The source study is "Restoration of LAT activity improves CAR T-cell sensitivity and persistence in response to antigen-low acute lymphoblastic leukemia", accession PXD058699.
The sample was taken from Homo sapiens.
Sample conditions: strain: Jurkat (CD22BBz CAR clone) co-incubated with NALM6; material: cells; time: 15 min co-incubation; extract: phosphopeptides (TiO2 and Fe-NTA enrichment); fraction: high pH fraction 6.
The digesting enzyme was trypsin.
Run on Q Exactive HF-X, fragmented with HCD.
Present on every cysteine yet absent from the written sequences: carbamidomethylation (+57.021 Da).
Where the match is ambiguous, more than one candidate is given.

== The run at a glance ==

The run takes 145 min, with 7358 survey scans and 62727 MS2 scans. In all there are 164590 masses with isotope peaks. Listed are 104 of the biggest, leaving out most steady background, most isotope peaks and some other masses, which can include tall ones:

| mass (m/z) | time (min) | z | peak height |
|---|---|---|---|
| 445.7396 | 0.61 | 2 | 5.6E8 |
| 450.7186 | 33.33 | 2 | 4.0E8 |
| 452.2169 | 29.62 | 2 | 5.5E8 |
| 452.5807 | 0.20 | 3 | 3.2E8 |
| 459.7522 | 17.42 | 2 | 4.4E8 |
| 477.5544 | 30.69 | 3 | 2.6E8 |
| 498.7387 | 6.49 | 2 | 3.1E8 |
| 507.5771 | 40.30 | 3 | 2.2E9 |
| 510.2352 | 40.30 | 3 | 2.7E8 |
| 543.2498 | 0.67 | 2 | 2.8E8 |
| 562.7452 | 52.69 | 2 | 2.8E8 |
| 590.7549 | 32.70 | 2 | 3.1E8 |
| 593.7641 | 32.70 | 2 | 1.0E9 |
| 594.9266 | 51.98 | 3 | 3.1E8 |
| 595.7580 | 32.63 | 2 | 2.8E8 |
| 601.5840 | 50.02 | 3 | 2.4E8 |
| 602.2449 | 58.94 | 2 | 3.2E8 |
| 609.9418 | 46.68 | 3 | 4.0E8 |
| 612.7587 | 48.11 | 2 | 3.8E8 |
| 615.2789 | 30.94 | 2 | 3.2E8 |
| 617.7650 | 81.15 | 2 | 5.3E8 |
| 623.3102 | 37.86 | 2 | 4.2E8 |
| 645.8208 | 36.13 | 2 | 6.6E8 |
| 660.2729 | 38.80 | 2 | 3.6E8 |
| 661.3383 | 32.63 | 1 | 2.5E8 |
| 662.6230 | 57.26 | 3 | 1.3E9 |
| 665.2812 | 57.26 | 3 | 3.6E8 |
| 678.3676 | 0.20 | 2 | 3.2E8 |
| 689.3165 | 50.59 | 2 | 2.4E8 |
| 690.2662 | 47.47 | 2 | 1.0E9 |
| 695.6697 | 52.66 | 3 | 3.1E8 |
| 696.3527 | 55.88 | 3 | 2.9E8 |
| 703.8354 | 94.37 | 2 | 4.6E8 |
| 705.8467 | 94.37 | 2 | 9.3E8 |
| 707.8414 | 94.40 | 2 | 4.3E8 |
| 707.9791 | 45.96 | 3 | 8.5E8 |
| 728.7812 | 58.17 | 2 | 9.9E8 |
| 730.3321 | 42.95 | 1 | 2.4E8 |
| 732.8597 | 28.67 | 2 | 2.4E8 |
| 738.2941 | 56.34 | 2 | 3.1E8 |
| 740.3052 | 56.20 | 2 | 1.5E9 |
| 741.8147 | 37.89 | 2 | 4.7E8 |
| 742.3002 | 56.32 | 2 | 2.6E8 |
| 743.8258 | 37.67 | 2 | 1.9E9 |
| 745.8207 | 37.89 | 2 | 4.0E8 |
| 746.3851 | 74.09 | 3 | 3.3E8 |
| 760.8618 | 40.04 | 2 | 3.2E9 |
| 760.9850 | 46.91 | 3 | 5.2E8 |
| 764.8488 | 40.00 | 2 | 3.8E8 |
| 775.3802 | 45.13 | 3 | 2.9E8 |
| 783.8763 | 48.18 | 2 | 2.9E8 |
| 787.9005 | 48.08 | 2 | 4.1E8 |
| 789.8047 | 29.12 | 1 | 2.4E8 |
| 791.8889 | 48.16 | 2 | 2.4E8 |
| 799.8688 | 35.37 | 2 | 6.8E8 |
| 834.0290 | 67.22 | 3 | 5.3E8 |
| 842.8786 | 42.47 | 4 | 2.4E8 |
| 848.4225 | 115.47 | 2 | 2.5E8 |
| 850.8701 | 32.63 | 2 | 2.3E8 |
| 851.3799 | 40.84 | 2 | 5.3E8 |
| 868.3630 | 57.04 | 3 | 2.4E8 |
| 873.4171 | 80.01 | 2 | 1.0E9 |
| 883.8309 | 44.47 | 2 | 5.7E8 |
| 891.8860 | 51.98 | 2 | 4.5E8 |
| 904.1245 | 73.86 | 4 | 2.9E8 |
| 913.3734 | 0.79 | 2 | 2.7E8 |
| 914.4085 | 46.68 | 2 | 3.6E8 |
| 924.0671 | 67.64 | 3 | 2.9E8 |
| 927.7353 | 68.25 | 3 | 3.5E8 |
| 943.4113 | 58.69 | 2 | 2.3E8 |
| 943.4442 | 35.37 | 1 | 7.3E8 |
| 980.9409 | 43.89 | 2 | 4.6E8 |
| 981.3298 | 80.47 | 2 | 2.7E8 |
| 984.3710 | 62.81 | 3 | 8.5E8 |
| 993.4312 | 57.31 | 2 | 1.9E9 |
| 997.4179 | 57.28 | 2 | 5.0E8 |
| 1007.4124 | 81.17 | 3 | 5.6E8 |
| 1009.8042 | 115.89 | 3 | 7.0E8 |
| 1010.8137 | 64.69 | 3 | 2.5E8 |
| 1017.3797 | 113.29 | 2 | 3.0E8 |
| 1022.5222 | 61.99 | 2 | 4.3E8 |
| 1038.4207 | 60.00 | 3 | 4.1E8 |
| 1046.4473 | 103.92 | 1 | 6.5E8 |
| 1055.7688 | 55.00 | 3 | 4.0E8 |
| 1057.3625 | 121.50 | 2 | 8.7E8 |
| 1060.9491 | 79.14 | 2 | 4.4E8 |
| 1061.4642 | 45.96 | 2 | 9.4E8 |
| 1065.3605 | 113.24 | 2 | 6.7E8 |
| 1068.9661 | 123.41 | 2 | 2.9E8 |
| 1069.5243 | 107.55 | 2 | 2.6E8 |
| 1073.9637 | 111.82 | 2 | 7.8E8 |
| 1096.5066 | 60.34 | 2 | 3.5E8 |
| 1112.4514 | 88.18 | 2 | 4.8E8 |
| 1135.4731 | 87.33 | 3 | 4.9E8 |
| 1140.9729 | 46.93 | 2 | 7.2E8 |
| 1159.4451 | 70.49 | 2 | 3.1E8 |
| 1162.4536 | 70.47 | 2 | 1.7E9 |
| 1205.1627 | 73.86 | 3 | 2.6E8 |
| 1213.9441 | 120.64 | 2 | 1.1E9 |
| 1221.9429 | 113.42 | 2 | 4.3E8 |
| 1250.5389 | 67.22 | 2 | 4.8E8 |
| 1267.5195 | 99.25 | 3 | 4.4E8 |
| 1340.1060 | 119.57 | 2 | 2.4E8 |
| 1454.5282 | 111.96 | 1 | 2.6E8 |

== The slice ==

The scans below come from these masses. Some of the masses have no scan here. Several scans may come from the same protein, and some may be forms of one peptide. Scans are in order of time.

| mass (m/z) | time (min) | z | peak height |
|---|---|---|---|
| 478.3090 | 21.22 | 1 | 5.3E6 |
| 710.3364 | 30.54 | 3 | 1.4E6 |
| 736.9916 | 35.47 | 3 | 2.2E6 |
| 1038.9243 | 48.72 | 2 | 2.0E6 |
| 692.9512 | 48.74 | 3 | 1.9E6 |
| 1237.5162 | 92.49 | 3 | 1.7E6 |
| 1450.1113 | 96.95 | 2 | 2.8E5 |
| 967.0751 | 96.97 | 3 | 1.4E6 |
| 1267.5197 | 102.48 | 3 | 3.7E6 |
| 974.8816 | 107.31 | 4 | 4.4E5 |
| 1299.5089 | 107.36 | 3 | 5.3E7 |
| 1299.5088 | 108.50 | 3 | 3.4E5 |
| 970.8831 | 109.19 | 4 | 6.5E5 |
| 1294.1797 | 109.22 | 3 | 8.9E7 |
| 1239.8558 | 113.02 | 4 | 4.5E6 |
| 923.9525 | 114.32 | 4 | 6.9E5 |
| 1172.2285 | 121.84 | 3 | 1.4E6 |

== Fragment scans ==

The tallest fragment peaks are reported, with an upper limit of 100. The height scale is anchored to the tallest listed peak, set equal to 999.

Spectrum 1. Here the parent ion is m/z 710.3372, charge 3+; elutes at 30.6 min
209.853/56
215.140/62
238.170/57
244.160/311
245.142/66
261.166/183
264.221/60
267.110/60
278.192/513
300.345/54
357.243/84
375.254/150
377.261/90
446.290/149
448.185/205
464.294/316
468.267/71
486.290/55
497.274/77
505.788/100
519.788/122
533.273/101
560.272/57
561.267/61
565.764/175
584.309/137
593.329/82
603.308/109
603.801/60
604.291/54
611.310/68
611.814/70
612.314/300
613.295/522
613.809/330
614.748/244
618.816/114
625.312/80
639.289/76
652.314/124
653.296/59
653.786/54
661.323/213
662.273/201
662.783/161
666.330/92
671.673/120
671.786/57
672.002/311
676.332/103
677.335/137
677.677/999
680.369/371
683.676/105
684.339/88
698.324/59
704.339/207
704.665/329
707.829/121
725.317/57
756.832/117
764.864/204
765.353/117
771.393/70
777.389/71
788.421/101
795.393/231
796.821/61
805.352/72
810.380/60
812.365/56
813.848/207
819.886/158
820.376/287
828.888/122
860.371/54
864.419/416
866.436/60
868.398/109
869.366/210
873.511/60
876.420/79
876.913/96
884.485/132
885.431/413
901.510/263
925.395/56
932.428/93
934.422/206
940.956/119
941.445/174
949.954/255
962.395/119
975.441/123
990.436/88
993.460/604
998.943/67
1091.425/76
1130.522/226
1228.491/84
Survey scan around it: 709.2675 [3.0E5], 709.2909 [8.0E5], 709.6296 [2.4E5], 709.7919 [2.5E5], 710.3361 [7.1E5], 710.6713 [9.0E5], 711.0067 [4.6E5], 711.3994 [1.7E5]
ID: K[+4.0251]EIQNGNLHES[+79.9663]DSESVPR[+6.0201]
Probability: 99%
Identified fragments: 677.677 [parent-H3PO4^3], 993.460 [y9-H3PO4], 278.192 [y2], 864.419 [y8-H3PO4], 885.431 [y16-H3PO4^2], 680.369 [y6], 704.665 [parent-NH3^3], 464.294 [y4], 244.160 [b2-H2O], 901.510 [b8], 949.954 [y17-H3PO4^2], 614.748 [y10^2], 795.393 [y7], 1130.522 [y10-H3PO4], 869.366 [y15-NH3^2], 704.339 [parent-H2O^3], 813.848 [y14^2], 934.422 [y16^2], 764.864 [y14-H3PO4^2], 261.166 [y2-NH3], 565.764 [y10-H3PO4^2], 662.783 [y11-NH3^2], 375.254 [b3], 446.290 [y4-H2O], 584.309 [b10^2], 884.485 [b8-NH3], 828.888 [y15-H3PO4^2], 519.788 [b9^2], 707.829 [y13-H3PO4^2], 962.395 [y8], 756.832 [y13^2], 618.816 [b11-H3PO4^2], 676.332 [b12-H3PO4^2], 788.421 [b7], 377.261 [y3], 990.436 [y17-NH3^2], 1228.491 [y10], 357.243 [b3-H2O], 593.329 [y5], 1091.425 [y9], 777.389 [y7-H2O], 771.393 [b7-NH3], 998.943 [y17^2], 245.142 [b2-NH3], 873.511 [a8], 267.110 [internal HE], 725.317 [b12^2], 486.290 [b4-NH3]

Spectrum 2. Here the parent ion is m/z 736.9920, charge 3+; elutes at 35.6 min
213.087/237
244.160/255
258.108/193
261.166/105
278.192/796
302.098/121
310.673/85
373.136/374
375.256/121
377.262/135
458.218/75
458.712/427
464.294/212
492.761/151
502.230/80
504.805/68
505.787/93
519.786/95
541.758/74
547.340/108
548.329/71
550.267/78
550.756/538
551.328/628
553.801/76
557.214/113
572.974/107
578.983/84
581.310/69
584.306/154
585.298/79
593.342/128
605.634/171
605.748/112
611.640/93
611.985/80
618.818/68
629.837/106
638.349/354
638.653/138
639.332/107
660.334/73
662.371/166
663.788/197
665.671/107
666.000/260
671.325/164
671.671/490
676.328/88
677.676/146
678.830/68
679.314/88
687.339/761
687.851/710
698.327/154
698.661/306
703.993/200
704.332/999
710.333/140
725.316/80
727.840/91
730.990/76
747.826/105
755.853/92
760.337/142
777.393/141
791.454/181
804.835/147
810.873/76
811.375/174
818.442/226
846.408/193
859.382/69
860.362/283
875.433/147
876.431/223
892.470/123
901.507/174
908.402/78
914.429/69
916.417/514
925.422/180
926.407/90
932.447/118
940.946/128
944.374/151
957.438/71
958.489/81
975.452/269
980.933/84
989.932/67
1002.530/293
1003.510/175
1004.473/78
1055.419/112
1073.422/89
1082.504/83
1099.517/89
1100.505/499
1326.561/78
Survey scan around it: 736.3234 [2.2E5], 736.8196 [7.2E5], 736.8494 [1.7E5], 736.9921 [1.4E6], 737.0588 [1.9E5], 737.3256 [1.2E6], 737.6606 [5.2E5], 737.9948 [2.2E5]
Compared with scan 1, this peptide measures about 79.96 Da heavier. Shared peaks include scan 1's b8, b9^2, b10^2, b12^2, y2, y3, y4 and y5. Shifted by that mass: scan 1's y6 to 760.337.
ID: K[+4.0251]EIQNGNLHES[+79.9663]DS[+79.9663]ESVPR[+6.0201]
Probability: 99%
Identified fragments: 704.332 [parent-H3PO4^3], 278.192 [y2], 244.160 [b2-H2O], 464.294 [y4], 925.422 [y16-H3PO4^2], 901.507 [b8], 584.306 [b10^2], 944.374 [y8-H3PO4], 804.835 [y14-H3PO4^2], 760.337 [y6], 777.393 [y7-H3PO4], 377.262 [y3], 593.342 [y5], 375.256 [b3], 605.748 [y10-H3PO4^2], 747.826 [y13-H3PO4^2], 261.166 [y2-NH3], 519.786 [b9^2], 1073.422 [y9-H3PO4], 676.328 [b12-H3PO4^2], 725.316 [b12^2], 730.990 [parent-H2O^3], 618.818 [b11-H3PO4^2], 989.932 [y17-H3PO4^2]

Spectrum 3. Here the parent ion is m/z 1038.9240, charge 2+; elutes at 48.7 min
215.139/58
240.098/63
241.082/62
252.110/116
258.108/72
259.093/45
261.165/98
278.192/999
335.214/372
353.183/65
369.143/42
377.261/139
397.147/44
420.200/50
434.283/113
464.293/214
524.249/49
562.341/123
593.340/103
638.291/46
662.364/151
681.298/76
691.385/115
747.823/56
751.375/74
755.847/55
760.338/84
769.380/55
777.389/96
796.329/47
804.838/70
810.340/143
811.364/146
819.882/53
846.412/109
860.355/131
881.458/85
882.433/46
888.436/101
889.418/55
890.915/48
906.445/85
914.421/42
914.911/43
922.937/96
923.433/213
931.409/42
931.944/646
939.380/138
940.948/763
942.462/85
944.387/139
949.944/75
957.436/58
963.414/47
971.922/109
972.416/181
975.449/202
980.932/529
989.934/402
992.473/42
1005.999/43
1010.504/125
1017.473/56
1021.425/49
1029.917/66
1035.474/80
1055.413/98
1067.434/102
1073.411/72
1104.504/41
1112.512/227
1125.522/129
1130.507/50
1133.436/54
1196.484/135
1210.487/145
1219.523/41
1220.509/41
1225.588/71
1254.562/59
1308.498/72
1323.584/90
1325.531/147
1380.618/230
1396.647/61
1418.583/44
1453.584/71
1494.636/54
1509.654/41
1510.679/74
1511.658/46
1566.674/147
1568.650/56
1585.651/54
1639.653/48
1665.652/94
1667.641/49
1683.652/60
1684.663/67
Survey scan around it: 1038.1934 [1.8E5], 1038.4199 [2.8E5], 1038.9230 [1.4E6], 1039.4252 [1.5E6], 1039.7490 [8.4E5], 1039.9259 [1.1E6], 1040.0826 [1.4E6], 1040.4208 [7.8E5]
Relative to scan 1, the neutral mass is about 52.16 Da lighter. The peaks in common include that scan's y2, y3, y4 and y5.
ID: EIQNGNLHES[+79.9663]DS[+79.9663]ESVPR[+6.0201]
Probability: 95%
Identified fragments: 278.192 [y2], 989.934 [parent-H3PO4^2], 464.293 [y4], 662.364 [y6-H3PO4], 1210.487 [y10-H3PO4], 377.261 [y3], 944.387 [y8-H3PO4], 593.340 [y5], 888.436 [b8-H2O], 261.165 [y2-NH3], 777.389 [y7-H3PO4], 1323.584 [y11-H3PO4], 906.445 [b8], 760.338 [y6], 1035.474 [b9], 751.375 [b7-H2O], 1073.411 [y9-H3PO4], 804.838 [y14-H3PO4^2], 1029.917 [parent-H2O^2], 353.183 [b3-H2O], 215.139 [a2], 747.823 [y13-H3PO4^2], 1017.473 [b9-H2O], 889.418 [b8-NH3], 769.380 [b7], 1494.636 [y13-H3PO4], 524.249 [b5-H2O], 638.291 [b6-H2O], 1219.523 [b11-H3PO4], 1104.504 [b10-H3PO4]

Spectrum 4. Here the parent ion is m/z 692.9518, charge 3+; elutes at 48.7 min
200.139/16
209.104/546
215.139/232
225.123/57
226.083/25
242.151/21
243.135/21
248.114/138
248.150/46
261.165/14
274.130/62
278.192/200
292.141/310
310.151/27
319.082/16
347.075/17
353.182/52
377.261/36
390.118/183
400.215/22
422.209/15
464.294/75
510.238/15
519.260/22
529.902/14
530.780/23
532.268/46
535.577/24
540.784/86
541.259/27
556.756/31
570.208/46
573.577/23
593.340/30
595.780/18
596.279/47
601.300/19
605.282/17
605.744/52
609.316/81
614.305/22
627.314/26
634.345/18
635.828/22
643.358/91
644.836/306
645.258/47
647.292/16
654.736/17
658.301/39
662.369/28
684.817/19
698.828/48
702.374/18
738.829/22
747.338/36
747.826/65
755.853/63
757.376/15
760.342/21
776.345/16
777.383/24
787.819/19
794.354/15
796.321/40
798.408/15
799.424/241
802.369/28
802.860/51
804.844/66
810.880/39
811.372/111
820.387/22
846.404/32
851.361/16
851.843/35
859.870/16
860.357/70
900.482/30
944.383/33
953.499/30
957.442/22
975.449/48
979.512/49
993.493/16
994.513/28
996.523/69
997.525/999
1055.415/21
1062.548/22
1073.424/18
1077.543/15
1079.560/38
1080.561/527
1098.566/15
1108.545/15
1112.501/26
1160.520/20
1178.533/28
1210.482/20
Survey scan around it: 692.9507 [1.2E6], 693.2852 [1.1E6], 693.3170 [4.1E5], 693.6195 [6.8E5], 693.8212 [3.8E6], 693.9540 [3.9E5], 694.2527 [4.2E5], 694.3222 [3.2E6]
Same neutral mass as scan 3, in a different charge state and at about the same time. Recurring here: scan 3's y2, y3, y4, y5 and y6.
ID: EIQNGNLHES[+79.9663]DS[+79.9663]ESVPR[+6.0201]
Probability: 99%
Identified fragments: 215.139 [a2], 278.192 [y2], 464.294 [y4], 804.844 [y14-H3PO4^2], 747.826 [y13-H3PO4^2], 225.123 [b2-H2O], 605.744 [y10-H3PO4^2], 353.182 [b3-H2O], 377.261 [y3], 944.383 [y8-H3PO4], 593.340 [y5], 777.383 [y7-H3PO4], 760.342 [y6], 243.135 [b2], 1210.482 [y10-H3PO4], 1073.424 [y9-H3PO4], 654.736 [y10^2], 261.165 [y2-NH3]

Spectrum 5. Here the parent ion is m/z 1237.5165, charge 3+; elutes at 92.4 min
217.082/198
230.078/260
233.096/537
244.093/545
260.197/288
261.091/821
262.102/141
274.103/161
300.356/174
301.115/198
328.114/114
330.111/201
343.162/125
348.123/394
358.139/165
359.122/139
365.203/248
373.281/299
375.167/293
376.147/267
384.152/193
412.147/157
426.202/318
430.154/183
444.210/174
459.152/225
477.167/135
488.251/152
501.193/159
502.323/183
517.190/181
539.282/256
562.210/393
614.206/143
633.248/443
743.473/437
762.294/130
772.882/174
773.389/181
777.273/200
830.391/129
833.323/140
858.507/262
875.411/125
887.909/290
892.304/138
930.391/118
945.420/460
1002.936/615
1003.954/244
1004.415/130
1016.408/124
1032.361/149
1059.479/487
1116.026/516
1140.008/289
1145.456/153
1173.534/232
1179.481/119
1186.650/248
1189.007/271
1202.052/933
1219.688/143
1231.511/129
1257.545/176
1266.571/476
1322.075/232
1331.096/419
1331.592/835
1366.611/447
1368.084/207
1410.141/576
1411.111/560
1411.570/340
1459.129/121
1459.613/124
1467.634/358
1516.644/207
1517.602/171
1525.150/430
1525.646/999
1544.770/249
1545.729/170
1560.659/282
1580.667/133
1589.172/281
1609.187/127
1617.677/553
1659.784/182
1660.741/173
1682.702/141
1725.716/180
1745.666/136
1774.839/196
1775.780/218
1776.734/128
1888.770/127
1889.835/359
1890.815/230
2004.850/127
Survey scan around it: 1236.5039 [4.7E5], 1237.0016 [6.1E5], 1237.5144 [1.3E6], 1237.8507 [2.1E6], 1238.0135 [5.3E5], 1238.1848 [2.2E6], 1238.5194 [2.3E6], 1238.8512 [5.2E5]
ID: MESEGGADDSAEEGDLLDDDDNEDRGDDQLELIK
Probability: 99%
Identified fragments: 1525.646 [y27^2 isotope], 1202.052 [y21^2], 1331.592 [y23^2 isotope], 261.091 [b2], 1002.936 [y17^2], 1410.141 [y25^2], 1617.677 [y30^2], 244.093 [internal NE], 233.096 [a2], 1116.026 [y19^2], 1059.479 [y18^2], 1266.571 [y22^2], 945.420 [y16^2], 1366.611 [y24^2], 743.473 [y6], 1525.150 [y27^2], 1331.096 [y23^2], 348.123 [b3], 1889.835 [y16], 1467.634 [y26^2], 373.281 [y3], 887.909 [y15^2], 260.197 [y2], 1560.659 [y28^2], 1589.172 [y29^2], 858.507 [y7], 230.078 [internal DN], 1544.770 [y13], 1186.650 [y10], 1173.534 [y20^2], 1322.075 [y23-H2O^2], 459.152 [b4-H2O], 1516.644 [y27-NH3^2], 330.111 [b3-H2O], 777.273 [b8], 301.115 [internal GGAD], 217.082 [internal ES], 1774.839 [y15], 502.323 [y4], 1659.784 [y14], 773.389 [y13^2 isotope], 1725.716 [y32^2], 1257.545 [y22-H2O^2], 772.882 [y13^2], 274.103 [internal SEG], 1032.361 [b11-H2O], 359.122 [internal DNE], 892.304 [b9], 477.167 [b4], 1580.667 [y29-NH3^2], 1231.511 [parent-H2O^3], 830.391 [y14^2], 1609.187 [y30-NH3^2], 2004.850 [y17], 1459.129 [y26-NH3^2]

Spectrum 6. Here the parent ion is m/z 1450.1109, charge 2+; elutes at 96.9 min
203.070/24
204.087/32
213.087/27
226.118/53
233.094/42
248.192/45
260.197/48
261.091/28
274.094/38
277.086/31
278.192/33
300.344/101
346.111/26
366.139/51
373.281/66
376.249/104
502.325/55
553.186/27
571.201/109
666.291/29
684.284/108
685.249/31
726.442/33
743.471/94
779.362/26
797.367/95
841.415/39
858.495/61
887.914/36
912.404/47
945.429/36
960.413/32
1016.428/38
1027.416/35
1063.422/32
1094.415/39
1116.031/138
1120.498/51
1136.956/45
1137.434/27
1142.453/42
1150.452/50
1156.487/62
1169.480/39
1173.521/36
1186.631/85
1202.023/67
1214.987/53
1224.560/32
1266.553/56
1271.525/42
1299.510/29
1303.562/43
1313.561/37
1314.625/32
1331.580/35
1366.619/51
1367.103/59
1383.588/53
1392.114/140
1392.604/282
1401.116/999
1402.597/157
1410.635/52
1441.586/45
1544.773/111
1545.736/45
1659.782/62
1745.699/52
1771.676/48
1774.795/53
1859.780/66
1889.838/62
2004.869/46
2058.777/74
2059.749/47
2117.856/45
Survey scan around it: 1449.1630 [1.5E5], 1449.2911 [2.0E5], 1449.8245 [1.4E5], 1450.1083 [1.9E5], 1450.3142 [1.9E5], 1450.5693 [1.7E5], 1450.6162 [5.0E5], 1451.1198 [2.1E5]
Relative to scan 5, the neutral mass is about 811.32 Da lighter. Recurring here: scan 5's y15^2, y16, y16^2, y17, y19^2, y20^2, y22^2 and y24^2.
ID: S[+79.9663]AEEGDLLDDDDNEDRGDDQLELIK
Probability: 99%
Identified fragments: 1401.116 [parent-H3PO4^2], 1116.031 [y19^2], 1544.773 [y13], 571.201 [b6-H3PO4], 684.284 [b7-H3PO4], 797.367 [b8-H3PO4], 743.471 [y6], 1186.631 [y10], 2058.777 [b19-H3PO4], 1202.023 [y21^2], 373.281 [y3], 1889.838 [y16], 1659.782 [y14], 858.495 [y7], 1266.553 [y22^2], 502.325 [y4], 1774.795 [y15], 1214.987 [b22-H3PO4^2], 1366.619 [y24^2], 1150.452 [b21-H3PO4^2], 260.197 [y2], 1771.676 [b16-H3PO4], 912.404 [b9-H3PO4], 2004.869 [y17], 1441.586 [parent-NH3^2], 1271.525 [b23-H3PO4^2], 1142.453 [b11-H3PO4], 1173.521 [y20^2], 945.429 [y16^2], 887.914 [y15^2], 1027.416 [b10-H3PO4], 726.442 [y6-NH3]

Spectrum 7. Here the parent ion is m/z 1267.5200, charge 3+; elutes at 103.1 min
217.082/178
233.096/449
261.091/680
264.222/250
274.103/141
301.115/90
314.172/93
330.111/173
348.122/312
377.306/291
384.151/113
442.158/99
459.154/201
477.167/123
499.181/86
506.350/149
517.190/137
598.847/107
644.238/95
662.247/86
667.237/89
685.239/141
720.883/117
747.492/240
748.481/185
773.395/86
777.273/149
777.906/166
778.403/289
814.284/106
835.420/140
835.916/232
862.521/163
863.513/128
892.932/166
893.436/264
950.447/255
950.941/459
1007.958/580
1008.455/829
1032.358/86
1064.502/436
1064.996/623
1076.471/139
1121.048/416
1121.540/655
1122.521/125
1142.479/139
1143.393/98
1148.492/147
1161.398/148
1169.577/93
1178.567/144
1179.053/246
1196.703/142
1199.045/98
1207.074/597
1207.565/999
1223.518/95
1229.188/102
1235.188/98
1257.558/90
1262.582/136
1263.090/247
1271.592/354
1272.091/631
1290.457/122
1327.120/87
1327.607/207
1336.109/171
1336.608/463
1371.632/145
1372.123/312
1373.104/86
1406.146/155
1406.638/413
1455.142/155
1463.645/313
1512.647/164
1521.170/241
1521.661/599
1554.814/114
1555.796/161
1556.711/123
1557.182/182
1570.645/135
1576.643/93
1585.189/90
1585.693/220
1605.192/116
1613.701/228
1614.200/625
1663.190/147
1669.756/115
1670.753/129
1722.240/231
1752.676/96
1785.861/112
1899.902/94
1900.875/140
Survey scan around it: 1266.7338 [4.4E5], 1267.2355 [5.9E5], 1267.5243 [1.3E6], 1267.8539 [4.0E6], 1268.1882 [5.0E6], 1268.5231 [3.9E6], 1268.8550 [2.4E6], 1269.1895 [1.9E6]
Against scan 5, the neutral mass is about 90.01 Da heavier. Recurring here: scan 5's b2, b3, b4 and b8. Moved by the same mass, divided by the ion's charge: scan 5's y25^2 to 1455.142, y26^2 to 1512.647.
ID: MESEGGADDS[+79.9663]AEEGDLLDDDDNEDR[+6.0201]GDDQLELIK[+4.0251]
Probability: 99%
Identified fragments: 1207.565 [y21^2 isotope], 1008.455 [y17^2 isotope], 261.091 [b2], 1272.091 [y22^2 isotope], 1614.200 [y30-H3PO4^2 isotope], 1064.996 [y18^2 isotope], 1521.661 [y27-H3PO4^2 isotope], 1207.074 [y21^2], 1007.958 [y17^2], 1336.608 [y23^2 isotope], 950.941 [y16^2 isotope], 233.096 [a2], 1064.502 [y18^2], 1121.048 [y19^2], 1406.638 [y25-H3PO4^2 isotope], 1271.592 [y22^2], 1463.645 [y26-H3PO4^2], 348.122 [b3], 1372.123 [y24^2 isotope], 377.306 [y3], 778.403 [y13^2 isotope], 893.436 [y15^2 isotope], 950.447 [y16^2], 264.222 [y2], 1263.090 [y22-NH3^2], 1521.170 [y27-H3PO4^2], 747.492 [y6], 835.916 [y14^2 isotope], 1613.701 [y30-H3PO4^2], 1585.693 [y29-H3PO4^2 isotope], 1327.607 [y23-NH3^2], 459.154 [b4-H2O], 217.082 [internal ES], 330.111 [b3-H2O], 1336.109 [y23^2], 892.932 [y15^2], 777.906 [y13^2], 1512.647 [y26^2], 862.521 [y7], 1406.146 [y25-H3PO4^2], 1455.142 [y25^2], 777.273 [b8], 506.350 [y4], 1161.398 [b12-H3PO4], 1371.632 [y24^2], 1178.567 [y20^2], 1196.703 [y10], 274.103 [internal SEG], 835.420 [y14^2], 1262.582 [y22-H2O^2], 1556.711 [y28-H3PO4^2], 477.167 [b4], 1290.457 [b13-H3PO4], 720.883 [y12^2], 1554.814 [y13], 598.847 [y10^2], 644.238 [b7-H2O], 1899.902 [y16], 301.115 [internal GGAD], 1585.189 [y29-H3PO4^2], 1327.120 [y23-H2O^2], 1032.358 [b11-H3PO4], 662.247 [b7]

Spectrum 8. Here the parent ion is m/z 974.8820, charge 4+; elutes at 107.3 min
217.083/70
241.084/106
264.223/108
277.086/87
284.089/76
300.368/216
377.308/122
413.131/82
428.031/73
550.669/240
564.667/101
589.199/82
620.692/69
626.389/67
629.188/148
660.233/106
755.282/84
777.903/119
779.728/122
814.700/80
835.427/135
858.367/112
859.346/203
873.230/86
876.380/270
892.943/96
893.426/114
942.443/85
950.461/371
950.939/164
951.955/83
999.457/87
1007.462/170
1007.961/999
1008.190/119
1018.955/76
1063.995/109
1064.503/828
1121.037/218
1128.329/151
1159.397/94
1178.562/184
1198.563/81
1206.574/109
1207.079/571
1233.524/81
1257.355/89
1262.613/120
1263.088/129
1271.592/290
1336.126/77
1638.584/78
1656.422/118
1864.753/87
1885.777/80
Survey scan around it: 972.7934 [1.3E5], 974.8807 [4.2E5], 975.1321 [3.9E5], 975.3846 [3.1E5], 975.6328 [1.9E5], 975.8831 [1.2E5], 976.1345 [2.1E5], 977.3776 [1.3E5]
Relative to scan 7, this peptide measures about 95.96 Da heavier. Recurring here: scan 7's y16^2, y17^2, y18^2, y19^2, y20^2, y21^2, y22^2 and y23^2. Shifted by that mass: scan 7's b8 to 873.230.
ID: M[+15.9949]ES[+79.9663]EGGADDS[+79.9663]AEEGDLLDDDDNEDR[+6.0201]GDDQLELIK[+4.0251]
Probability: 99%
Identified fragments: 1007.961 [y17^2], 1064.503 [y18^2], 1207.079 [y21^2], 950.461 [y16^2], 1271.592 [y22^2], 1121.037 [y19^2], 1178.562 [y20^2], 1128.329 [b11-H3PO4], 835.427 [y14^2], 1263.088 [y22-NH3^2], 377.308 [y3], 777.903 [y13^2], 1656.422 [b15], 264.223 [y2], 660.233 [b7-H3PO4], 892.943 [y15^2], 1257.355 [b12-H3PO4], 277.086 [b2], 999.457 [y17-NH3^2], 873.230 [b8], 589.199 [b6-H3PO4], 1198.563 [y21-NH3^2], 1336.126 [y23^2]

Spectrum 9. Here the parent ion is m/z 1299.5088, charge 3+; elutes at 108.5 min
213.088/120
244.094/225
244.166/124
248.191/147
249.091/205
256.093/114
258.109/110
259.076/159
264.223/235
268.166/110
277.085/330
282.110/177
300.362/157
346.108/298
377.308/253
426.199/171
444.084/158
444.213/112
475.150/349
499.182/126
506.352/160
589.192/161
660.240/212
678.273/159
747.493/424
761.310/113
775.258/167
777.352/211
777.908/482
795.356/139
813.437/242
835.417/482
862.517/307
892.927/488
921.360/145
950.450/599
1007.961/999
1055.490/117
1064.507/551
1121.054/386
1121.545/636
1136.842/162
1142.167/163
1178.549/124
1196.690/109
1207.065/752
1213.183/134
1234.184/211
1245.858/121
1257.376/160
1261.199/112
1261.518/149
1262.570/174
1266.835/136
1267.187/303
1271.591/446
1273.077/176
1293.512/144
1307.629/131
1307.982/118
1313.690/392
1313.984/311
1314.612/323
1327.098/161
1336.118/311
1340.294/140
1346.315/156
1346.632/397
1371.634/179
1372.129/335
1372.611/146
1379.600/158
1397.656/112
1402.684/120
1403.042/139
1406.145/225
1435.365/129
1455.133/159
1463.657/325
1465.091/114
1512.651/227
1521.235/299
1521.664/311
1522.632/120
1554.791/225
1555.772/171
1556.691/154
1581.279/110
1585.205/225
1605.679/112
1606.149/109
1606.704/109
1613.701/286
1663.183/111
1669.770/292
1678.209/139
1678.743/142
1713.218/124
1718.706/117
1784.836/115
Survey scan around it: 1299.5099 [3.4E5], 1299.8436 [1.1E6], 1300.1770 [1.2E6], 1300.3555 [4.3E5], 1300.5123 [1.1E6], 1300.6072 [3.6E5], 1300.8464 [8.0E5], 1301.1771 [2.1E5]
The same neutral mass as scan 8, in a different charge state. The peaks in common include scan 8's y16^2, y17^2, y18^2, y19^2, y20^2, y21^2, y22^2 and y23^2.
ID: M[+15.9949]ES[+79.9663]EGGADDS[+79.9663]AEEGDLLDDDDNEDR[+6.0201]GDDQLELIK[+4.0251]
Probability: 99%
Identified fragments: 1007.961 [y17^2], 1207.065 [y21^2], 950.450 [y16^2], 1064.507 [y18^2], 892.927 [y15^2], 777.908 [y13^2], 835.417 [y14^2], 1271.591 [y22^2], 747.493 [y6], 1121.054 [y19^2], 475.150 [b4-H3PO4], 1372.129 [y24^2 isotope], 277.085 [b2], 1463.657 [y26-H3PO4^2], 1336.118 [y23^2], 862.517 [y7], 346.108 [b3-H3PO4], 1613.701 [y30-H3PO4^2], 377.308 [y3], 264.223 [y2], 1512.651 [y26^2], 244.094 [internal NE], 1406.145 [y25-H3PO4^2], 1585.205 [y29-H3PO4^2], 1554.791 [y13], 660.240 [b7-H3PO4], 249.091 [a2], 1371.634 [y24^2], 1262.570 [y22-H2O^2], 775.258 [b8-H3PO4], 589.192 [b6-H3PO4], 1327.098 [y23-H2O^2], 506.352 [y4], 1257.376 [b12-H3PO4], 1455.133 [y25^2], 259.076 [b2-H2O], 444.084 [b3], 1556.691 [y28-H3PO4^2], 1293.512 [parent-H2O^3], 1678.209 [y31-H3PO4^2], 1266.835 [parent-H3PO4^3], 1178.549 [y20^2], 213.088 [b2-CH4SO], 1718.706 [y31-NH3^2], 1055.490 [y18-H2O^2], 1784.836 [y15], 1605.679 [y28^2], 1196.690 [y10]

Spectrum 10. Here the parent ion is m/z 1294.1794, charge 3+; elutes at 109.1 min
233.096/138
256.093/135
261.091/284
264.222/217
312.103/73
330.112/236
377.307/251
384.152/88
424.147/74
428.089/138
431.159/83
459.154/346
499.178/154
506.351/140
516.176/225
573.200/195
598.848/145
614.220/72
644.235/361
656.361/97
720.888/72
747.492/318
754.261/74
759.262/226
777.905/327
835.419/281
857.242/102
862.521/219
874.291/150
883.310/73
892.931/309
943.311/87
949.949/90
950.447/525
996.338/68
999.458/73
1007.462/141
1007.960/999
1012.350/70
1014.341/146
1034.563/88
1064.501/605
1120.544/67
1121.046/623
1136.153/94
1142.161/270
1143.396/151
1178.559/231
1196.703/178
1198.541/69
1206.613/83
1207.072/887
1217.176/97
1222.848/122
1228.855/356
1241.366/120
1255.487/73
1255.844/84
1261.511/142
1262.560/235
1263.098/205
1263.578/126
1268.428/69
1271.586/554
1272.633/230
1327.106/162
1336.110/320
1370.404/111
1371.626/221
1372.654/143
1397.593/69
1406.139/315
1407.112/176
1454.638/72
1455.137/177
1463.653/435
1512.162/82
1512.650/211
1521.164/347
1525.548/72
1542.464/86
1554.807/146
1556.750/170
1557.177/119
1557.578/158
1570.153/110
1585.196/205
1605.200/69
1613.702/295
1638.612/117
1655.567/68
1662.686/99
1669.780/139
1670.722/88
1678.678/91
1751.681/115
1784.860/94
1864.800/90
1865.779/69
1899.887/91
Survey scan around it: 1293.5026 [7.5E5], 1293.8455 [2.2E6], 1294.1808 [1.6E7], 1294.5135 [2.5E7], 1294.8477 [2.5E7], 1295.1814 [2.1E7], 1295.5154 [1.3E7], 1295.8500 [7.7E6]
Relative to scan 7, this peptide measures about 79.98 Da heavier. Recurring here: that scan's y19^2, y20^2, y21^2, y22^2, y23^2, y24^2, y25^2 and y26^2. Shifted by that mass: that scan's b3 to 428.089, b8 to 857.242.
ID: MES[+79.9663]EGGADDS[+79.9663]AEEGDLLDDDDNEDR[+6.0201]GDDQLELIK[+4.0251]
Probability: 99%
Identified fragments: 1007.960 [y17^2], 1207.072 [y21^2], 1121.046 [y19^2], 1064.501 [y18^2], 1271.586 [y22^2], 950.447 [y16^2], 1463.653 [y26-H3PO4^2], 644.235 [b7-H3PO4], 1521.164 [y27-H3PO4^2], 459.154 [b4-H3PO4], 777.905 [y13^2], 1336.110 [y23^2], 747.492 [y6], 1406.139 [y25-H3PO4^2], 892.931 [y15^2], 1613.702 [y30-H3PO4^2], 261.091 [b2], 835.419 [y14^2], 377.307 [y3], 330.112 [b3-H3PO4], 1178.559 [y20^2], 759.262 [b8-H3PO4], 516.176 [b5-H3PO4], 1371.626 [y24^2], 862.521 [y7], 264.222 [y2], 1512.650 [y26^2], 1585.196 [y29-H3PO4^2], 573.200 [b6-H3PO4], 1196.703 [y10], 1455.137 [y25^2], 1327.106 [y23-H2O^2], 874.291 [b9-H3PO4], 1554.807 [y13], 598.848 [y10^2], 1261.511 [parent-H3PO4^3], 506.351 [y4], 233.096 [a2], 428.089 [b3], 1241.366 [b12-H3PO4], 1370.404 [b13-H3PO4], 1570.153 [y27^2], 857.242 [b8], 1662.686 [y30^2], 656.361 [y11^2], 1784.860 [y15], 1899.887 [y16], 1034.563 [y9], 1542.464 [b15-H3PO4], 999.458 [y17-NH3^2], 720.888 [y12^2]

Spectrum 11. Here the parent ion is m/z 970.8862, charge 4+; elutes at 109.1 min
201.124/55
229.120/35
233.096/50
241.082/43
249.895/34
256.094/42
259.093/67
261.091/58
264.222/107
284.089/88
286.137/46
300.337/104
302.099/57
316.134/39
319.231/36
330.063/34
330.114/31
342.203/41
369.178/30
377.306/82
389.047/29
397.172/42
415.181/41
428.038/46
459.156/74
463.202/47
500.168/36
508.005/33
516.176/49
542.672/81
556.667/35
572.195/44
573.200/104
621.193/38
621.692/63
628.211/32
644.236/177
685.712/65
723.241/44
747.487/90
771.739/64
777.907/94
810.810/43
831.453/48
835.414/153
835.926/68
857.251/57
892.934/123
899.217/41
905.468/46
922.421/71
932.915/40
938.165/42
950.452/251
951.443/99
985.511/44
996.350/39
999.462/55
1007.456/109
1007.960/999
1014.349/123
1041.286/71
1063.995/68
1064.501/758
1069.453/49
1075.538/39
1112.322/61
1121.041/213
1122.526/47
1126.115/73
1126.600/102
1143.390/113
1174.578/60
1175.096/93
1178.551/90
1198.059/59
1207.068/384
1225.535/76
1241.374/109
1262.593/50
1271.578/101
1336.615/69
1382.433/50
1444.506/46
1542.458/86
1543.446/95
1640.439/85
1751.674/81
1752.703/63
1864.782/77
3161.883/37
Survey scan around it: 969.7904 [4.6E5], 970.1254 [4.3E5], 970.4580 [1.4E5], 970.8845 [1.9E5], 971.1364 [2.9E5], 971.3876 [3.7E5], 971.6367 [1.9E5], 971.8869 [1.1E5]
The same neutral mass as scan 10, at another charge and at about the same time. Shared peaks include that scan's y15^2, y16^2, y17^2, y18^2, y19^2, y20^2, y21^2 and y22^2.
ID: MES[+79.9663]EGGADDS[+79.9663]AEEGDLLDDDDNEDR[+6.0201]GDDQLELIK[+4.0251]
Probability: 99%
Identified fragments: 1007.960 [y17^2], 1064.501 [y18^2], 1207.068 [y21^2], 950.452 [y16^2], 1121.041 [y19^2], 644.236 [b7-H3PO4], 835.414 [y14^2], 892.934 [y15^2], 1241.374 [b12-H3PO4], 264.222 [y2], 573.200 [b6-H3PO4], 1271.578 [y22^2], 777.907 [y13^2], 1178.551 [y20^2], 747.487 [y6], 1542.458 [b15-H3PO4], 1640.439 [b15], 377.306 [y3], 459.156 [b4-H3PO4], 1041.286 [b10-H3PO4], 259.093 [internal EE], 1112.322 [b11-H3PO4], 1198.059 [y21-H2O^2], 261.091 [b2], 302.099 [internal ADD], 201.124 [internal DL-CO], 233.096 [a2], 1262.593 [y22-H2O^2], 516.176 [b5-H3PO4], 286.137 [internal GDL], 241.082 [internal EE-H2O], 342.203 [internal DLL], 415.181 [internal EGDL], 229.120 [internal DL], 330.114 [b3-H3PO4]

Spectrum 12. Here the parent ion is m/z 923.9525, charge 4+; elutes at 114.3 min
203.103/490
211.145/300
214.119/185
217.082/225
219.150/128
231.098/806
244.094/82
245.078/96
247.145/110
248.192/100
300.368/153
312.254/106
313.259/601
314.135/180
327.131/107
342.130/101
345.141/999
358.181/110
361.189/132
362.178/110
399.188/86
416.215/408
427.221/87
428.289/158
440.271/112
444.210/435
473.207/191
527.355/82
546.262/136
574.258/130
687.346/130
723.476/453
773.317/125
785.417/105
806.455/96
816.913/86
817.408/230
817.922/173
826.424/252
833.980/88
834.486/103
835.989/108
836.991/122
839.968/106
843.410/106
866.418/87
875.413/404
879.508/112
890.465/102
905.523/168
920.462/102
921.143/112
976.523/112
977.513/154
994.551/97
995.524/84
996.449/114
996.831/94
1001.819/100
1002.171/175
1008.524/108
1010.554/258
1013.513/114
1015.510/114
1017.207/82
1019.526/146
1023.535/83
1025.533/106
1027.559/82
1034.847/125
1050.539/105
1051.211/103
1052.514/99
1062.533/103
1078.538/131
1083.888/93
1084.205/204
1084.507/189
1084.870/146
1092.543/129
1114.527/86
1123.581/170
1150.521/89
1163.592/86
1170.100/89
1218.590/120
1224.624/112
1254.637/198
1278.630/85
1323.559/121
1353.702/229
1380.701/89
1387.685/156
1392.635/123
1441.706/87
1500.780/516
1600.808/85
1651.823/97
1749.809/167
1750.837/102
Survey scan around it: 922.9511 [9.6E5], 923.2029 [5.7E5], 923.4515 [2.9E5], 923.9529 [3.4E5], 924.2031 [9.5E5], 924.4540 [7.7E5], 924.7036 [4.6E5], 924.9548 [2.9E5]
ID: TENVFVDEPLIHATTYIPLM[+15.9949]DNADSS[+79.9663]PVVDK[+4.0251]R[+6.0201]
Probability: 90%
Next best: TENVFVDEPLIHATTYIPLM[+15.9949]DNADS[+79.9663]SPVVDK[+4.0251]R[+6.0201] - 10%
Identified fragments (best match): 345.141 [b3], 231.098 [b2], 313.259 [y2], 203.103 [a2], 723.476 [y6], 444.210 [b4], 416.215 [a4], 875.413 [y15^2], 211.145 [internal PL], 826.424 [y15-H3PO4^2], 217.082 [internal DE-CO], 473.207 [internal PLM[+15.9949]D], 214.119 [internal NV], 1749.809 [y15], 428.289 [y3], 977.513 [y8], 361.189 [internal NVF], 574.258 [b5-NH3], 1092.543 [y9], 219.150 [internal VF-CO], 1034.847 [y27^3], 1392.635 [y12], 1218.590 [y21^2], 440.271 [y8-H3PO4^2], 247.145 [internal VF], 358.181 [internal PLM[+15.9949]], 327.131 [b3-H2O], 843.410 [y15-CH4SO^2], 920.462 [y24^3], 890.465 [y7], 342.130 [internal DEP], 1001.819 [y26^3], 1651.823 [y15-H3PO4], 994.551 [y9-H3PO4], 245.078 [internal DE], 866.418 [y15-H2O^2], 1441.706 [y13-H3PO4], 1163.592 [y10], 1114.527 [y19^2], 244.094 [internal EN], 527.355 [y4]

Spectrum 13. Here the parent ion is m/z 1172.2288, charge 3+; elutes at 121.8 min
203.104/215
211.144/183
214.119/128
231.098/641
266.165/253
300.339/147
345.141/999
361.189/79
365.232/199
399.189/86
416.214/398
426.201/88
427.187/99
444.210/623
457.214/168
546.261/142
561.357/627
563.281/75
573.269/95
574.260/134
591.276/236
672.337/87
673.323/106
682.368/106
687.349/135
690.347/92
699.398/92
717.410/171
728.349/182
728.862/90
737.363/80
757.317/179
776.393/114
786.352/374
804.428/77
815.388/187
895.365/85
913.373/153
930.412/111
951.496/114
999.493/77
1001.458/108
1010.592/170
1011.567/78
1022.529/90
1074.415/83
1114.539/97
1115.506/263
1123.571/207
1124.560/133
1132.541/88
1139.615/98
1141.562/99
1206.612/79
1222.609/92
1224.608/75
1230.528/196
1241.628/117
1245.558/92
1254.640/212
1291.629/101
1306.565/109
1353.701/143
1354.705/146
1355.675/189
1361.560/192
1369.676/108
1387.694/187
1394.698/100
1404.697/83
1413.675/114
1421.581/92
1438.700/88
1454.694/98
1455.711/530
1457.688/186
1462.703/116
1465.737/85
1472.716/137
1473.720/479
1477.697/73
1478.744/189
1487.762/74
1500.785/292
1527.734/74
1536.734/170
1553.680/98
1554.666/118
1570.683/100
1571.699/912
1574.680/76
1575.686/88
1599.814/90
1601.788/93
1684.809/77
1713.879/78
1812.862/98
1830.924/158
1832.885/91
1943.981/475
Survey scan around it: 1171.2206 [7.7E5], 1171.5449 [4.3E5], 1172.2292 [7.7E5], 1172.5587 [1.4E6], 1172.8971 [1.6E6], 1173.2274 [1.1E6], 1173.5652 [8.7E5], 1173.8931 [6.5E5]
Relative to scan 12, the neutral mass is about 178.12 Da lighter. The peaks in common include scan 12's b2, b3 and b4. Moved by the same mass, divided by the ion's charge: that scan's y15 to 1571.699 (y14 here), y15^2 to 786.352 (y14^2 here).
ID: TENVFVDEPLIHATTYIPLMDNADSS[+79.9663]PVVDK[+4.0251]
Probability: 90%
Next best: TENVFVDEPLIHATTYIPLMDNADS[+79.9663]SPVVDK[+4.0251] - 5%
Identified fragments (best match): 345.141 [b3], 1571.699 [y14], 231.098 [b2], 561.357 [y5], 444.210 [b4], 1473.720 [y14-H3PO4], 1943.981 [b17], 416.214 [a4], 786.352 [y14^2], 1115.506 [y10], 266.165 [y2], 591.276 [b5], 203.104 [a2], 365.232 [y3], 1230.528 [y11], 1361.560 [y12], 815.388 [y7], 211.144 [internal PL], 728.349 [y6], 717.410 [y7-H3PO4], 457.214 [internal PLMD], 214.119 [internal NV], 1554.666 [y14-NH3], 1462.703 [y26^2], 930.412 [y8], 1001.458 [y9], 673.323 [b6-NH3], 1394.698 [b12], 427.187 [b4-NH3], 1553.680 [y14-H2O], 573.269 [b5-H2O], 690.347 [b6], 426.201 [b4-H2O], 1132.541 [y11-H3PO4], 672.337 [b6-H2O], 399.189 [y7-H2O^2], 1465.737 [b13], 737.363 [y14-H3PO4^2], 361.189 [internal NVF], 563.281 [a5], 1527.734 [y27-NH3^2]

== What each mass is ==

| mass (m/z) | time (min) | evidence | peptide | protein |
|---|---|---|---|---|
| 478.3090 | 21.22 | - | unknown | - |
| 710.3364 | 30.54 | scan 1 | K[+4.0251]EIQNGNLHES[+79.9663]DSESVPR[+6.0201] | KTN1 |
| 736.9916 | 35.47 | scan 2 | K[+4.0251]EIQNGNLHES[+79.9663]DS[+79.9663]ESVPR[+6.0201] | KTN1 |
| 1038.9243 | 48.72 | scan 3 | EIQNGNLHES[+79.9663]DS[+79.9663]ESVPR[+6.0201] | KTN1 |
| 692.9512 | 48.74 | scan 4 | EIQNGNLHES[+79.9663]DS[+79.9663]ESVPR[+6.0201] | KTN1 |
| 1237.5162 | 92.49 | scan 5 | MESEGGADDSAEEGDLLDDDDNEDRGDDQLELIK | HNRNPC |
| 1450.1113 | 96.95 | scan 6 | S[+79.9663]AEEGDLLDDDDNEDRGDDQLELIK | HNRNPC |
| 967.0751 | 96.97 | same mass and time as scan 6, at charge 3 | S[+79.9663]AEEGDLLDDDDNEDRGDDQLELIK | HNRNPC |
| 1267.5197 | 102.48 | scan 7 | MESEGGADDS[+79.9663]AEEGDLLDDDDNEDR[+6.0201]GDDQLELIK[+4.0251] | HNRNPC |
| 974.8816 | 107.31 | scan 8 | M[+15.9949]ES[+79.9663]EGGADDS[+79.9663]AEEGDLLDDDDNEDR[+6.0201]GDDQLELIK[+4.0251] | HNRNPC |
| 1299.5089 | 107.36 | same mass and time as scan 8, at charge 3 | M[+15.9949]ES[+79.9663]EGGADDS[+79.9663]AEEGDLLDDDDNEDR[+6.0201]GDDQLELIK[+4.0251] | HNRNPC |
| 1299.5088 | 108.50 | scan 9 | M[+15.9949]ES[+79.9663]EGGADDS[+79.9663]AEEGDLLDDDDNEDR[+6.0201]GDDQLELIK[+4.0251] | HNRNPC |
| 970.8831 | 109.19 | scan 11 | MES[+79.9663]EGGADDS[+79.9663]AEEGDLLDDDDNEDR[+6.0201]GDDQLELIK[+4.0251] | HNRNPC |
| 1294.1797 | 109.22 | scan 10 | MES[+79.9663]EGGADDS[+79.9663]AEEGDLLDDDDNEDR[+6.0201]GDDQLELIK[+4.0251] | HNRNPC |
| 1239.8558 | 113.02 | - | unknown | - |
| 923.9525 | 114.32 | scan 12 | TENVFVDEPLIHATTYIPLM[+15.9949]DNADSS[+79.9663]PVVDK[+4.0251]R[+6.0201] (site uncertain) | KTN1 |
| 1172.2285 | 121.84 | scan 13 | TENVFVDEPLIHATTYIPLMDNADSS[+79.9663]PVVDK[+4.0251] (site uncertain) | KTN1 |

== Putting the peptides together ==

- Scans 1, 2, 3, 4, 12 and 13: 4 peptides of Kinectin (KTN1, Q86UP2). These scans cover residues 65-82 and 218-249 of its 1357 residues.
- Scans 5, 6, 7, 8, 9, 10 and 11: 2 peptides of Heterogeneous nuclear ribonucleoproteins C1/C2 (HNRNPC, P07910). These scans cover residues 251-284 of its 306 residues.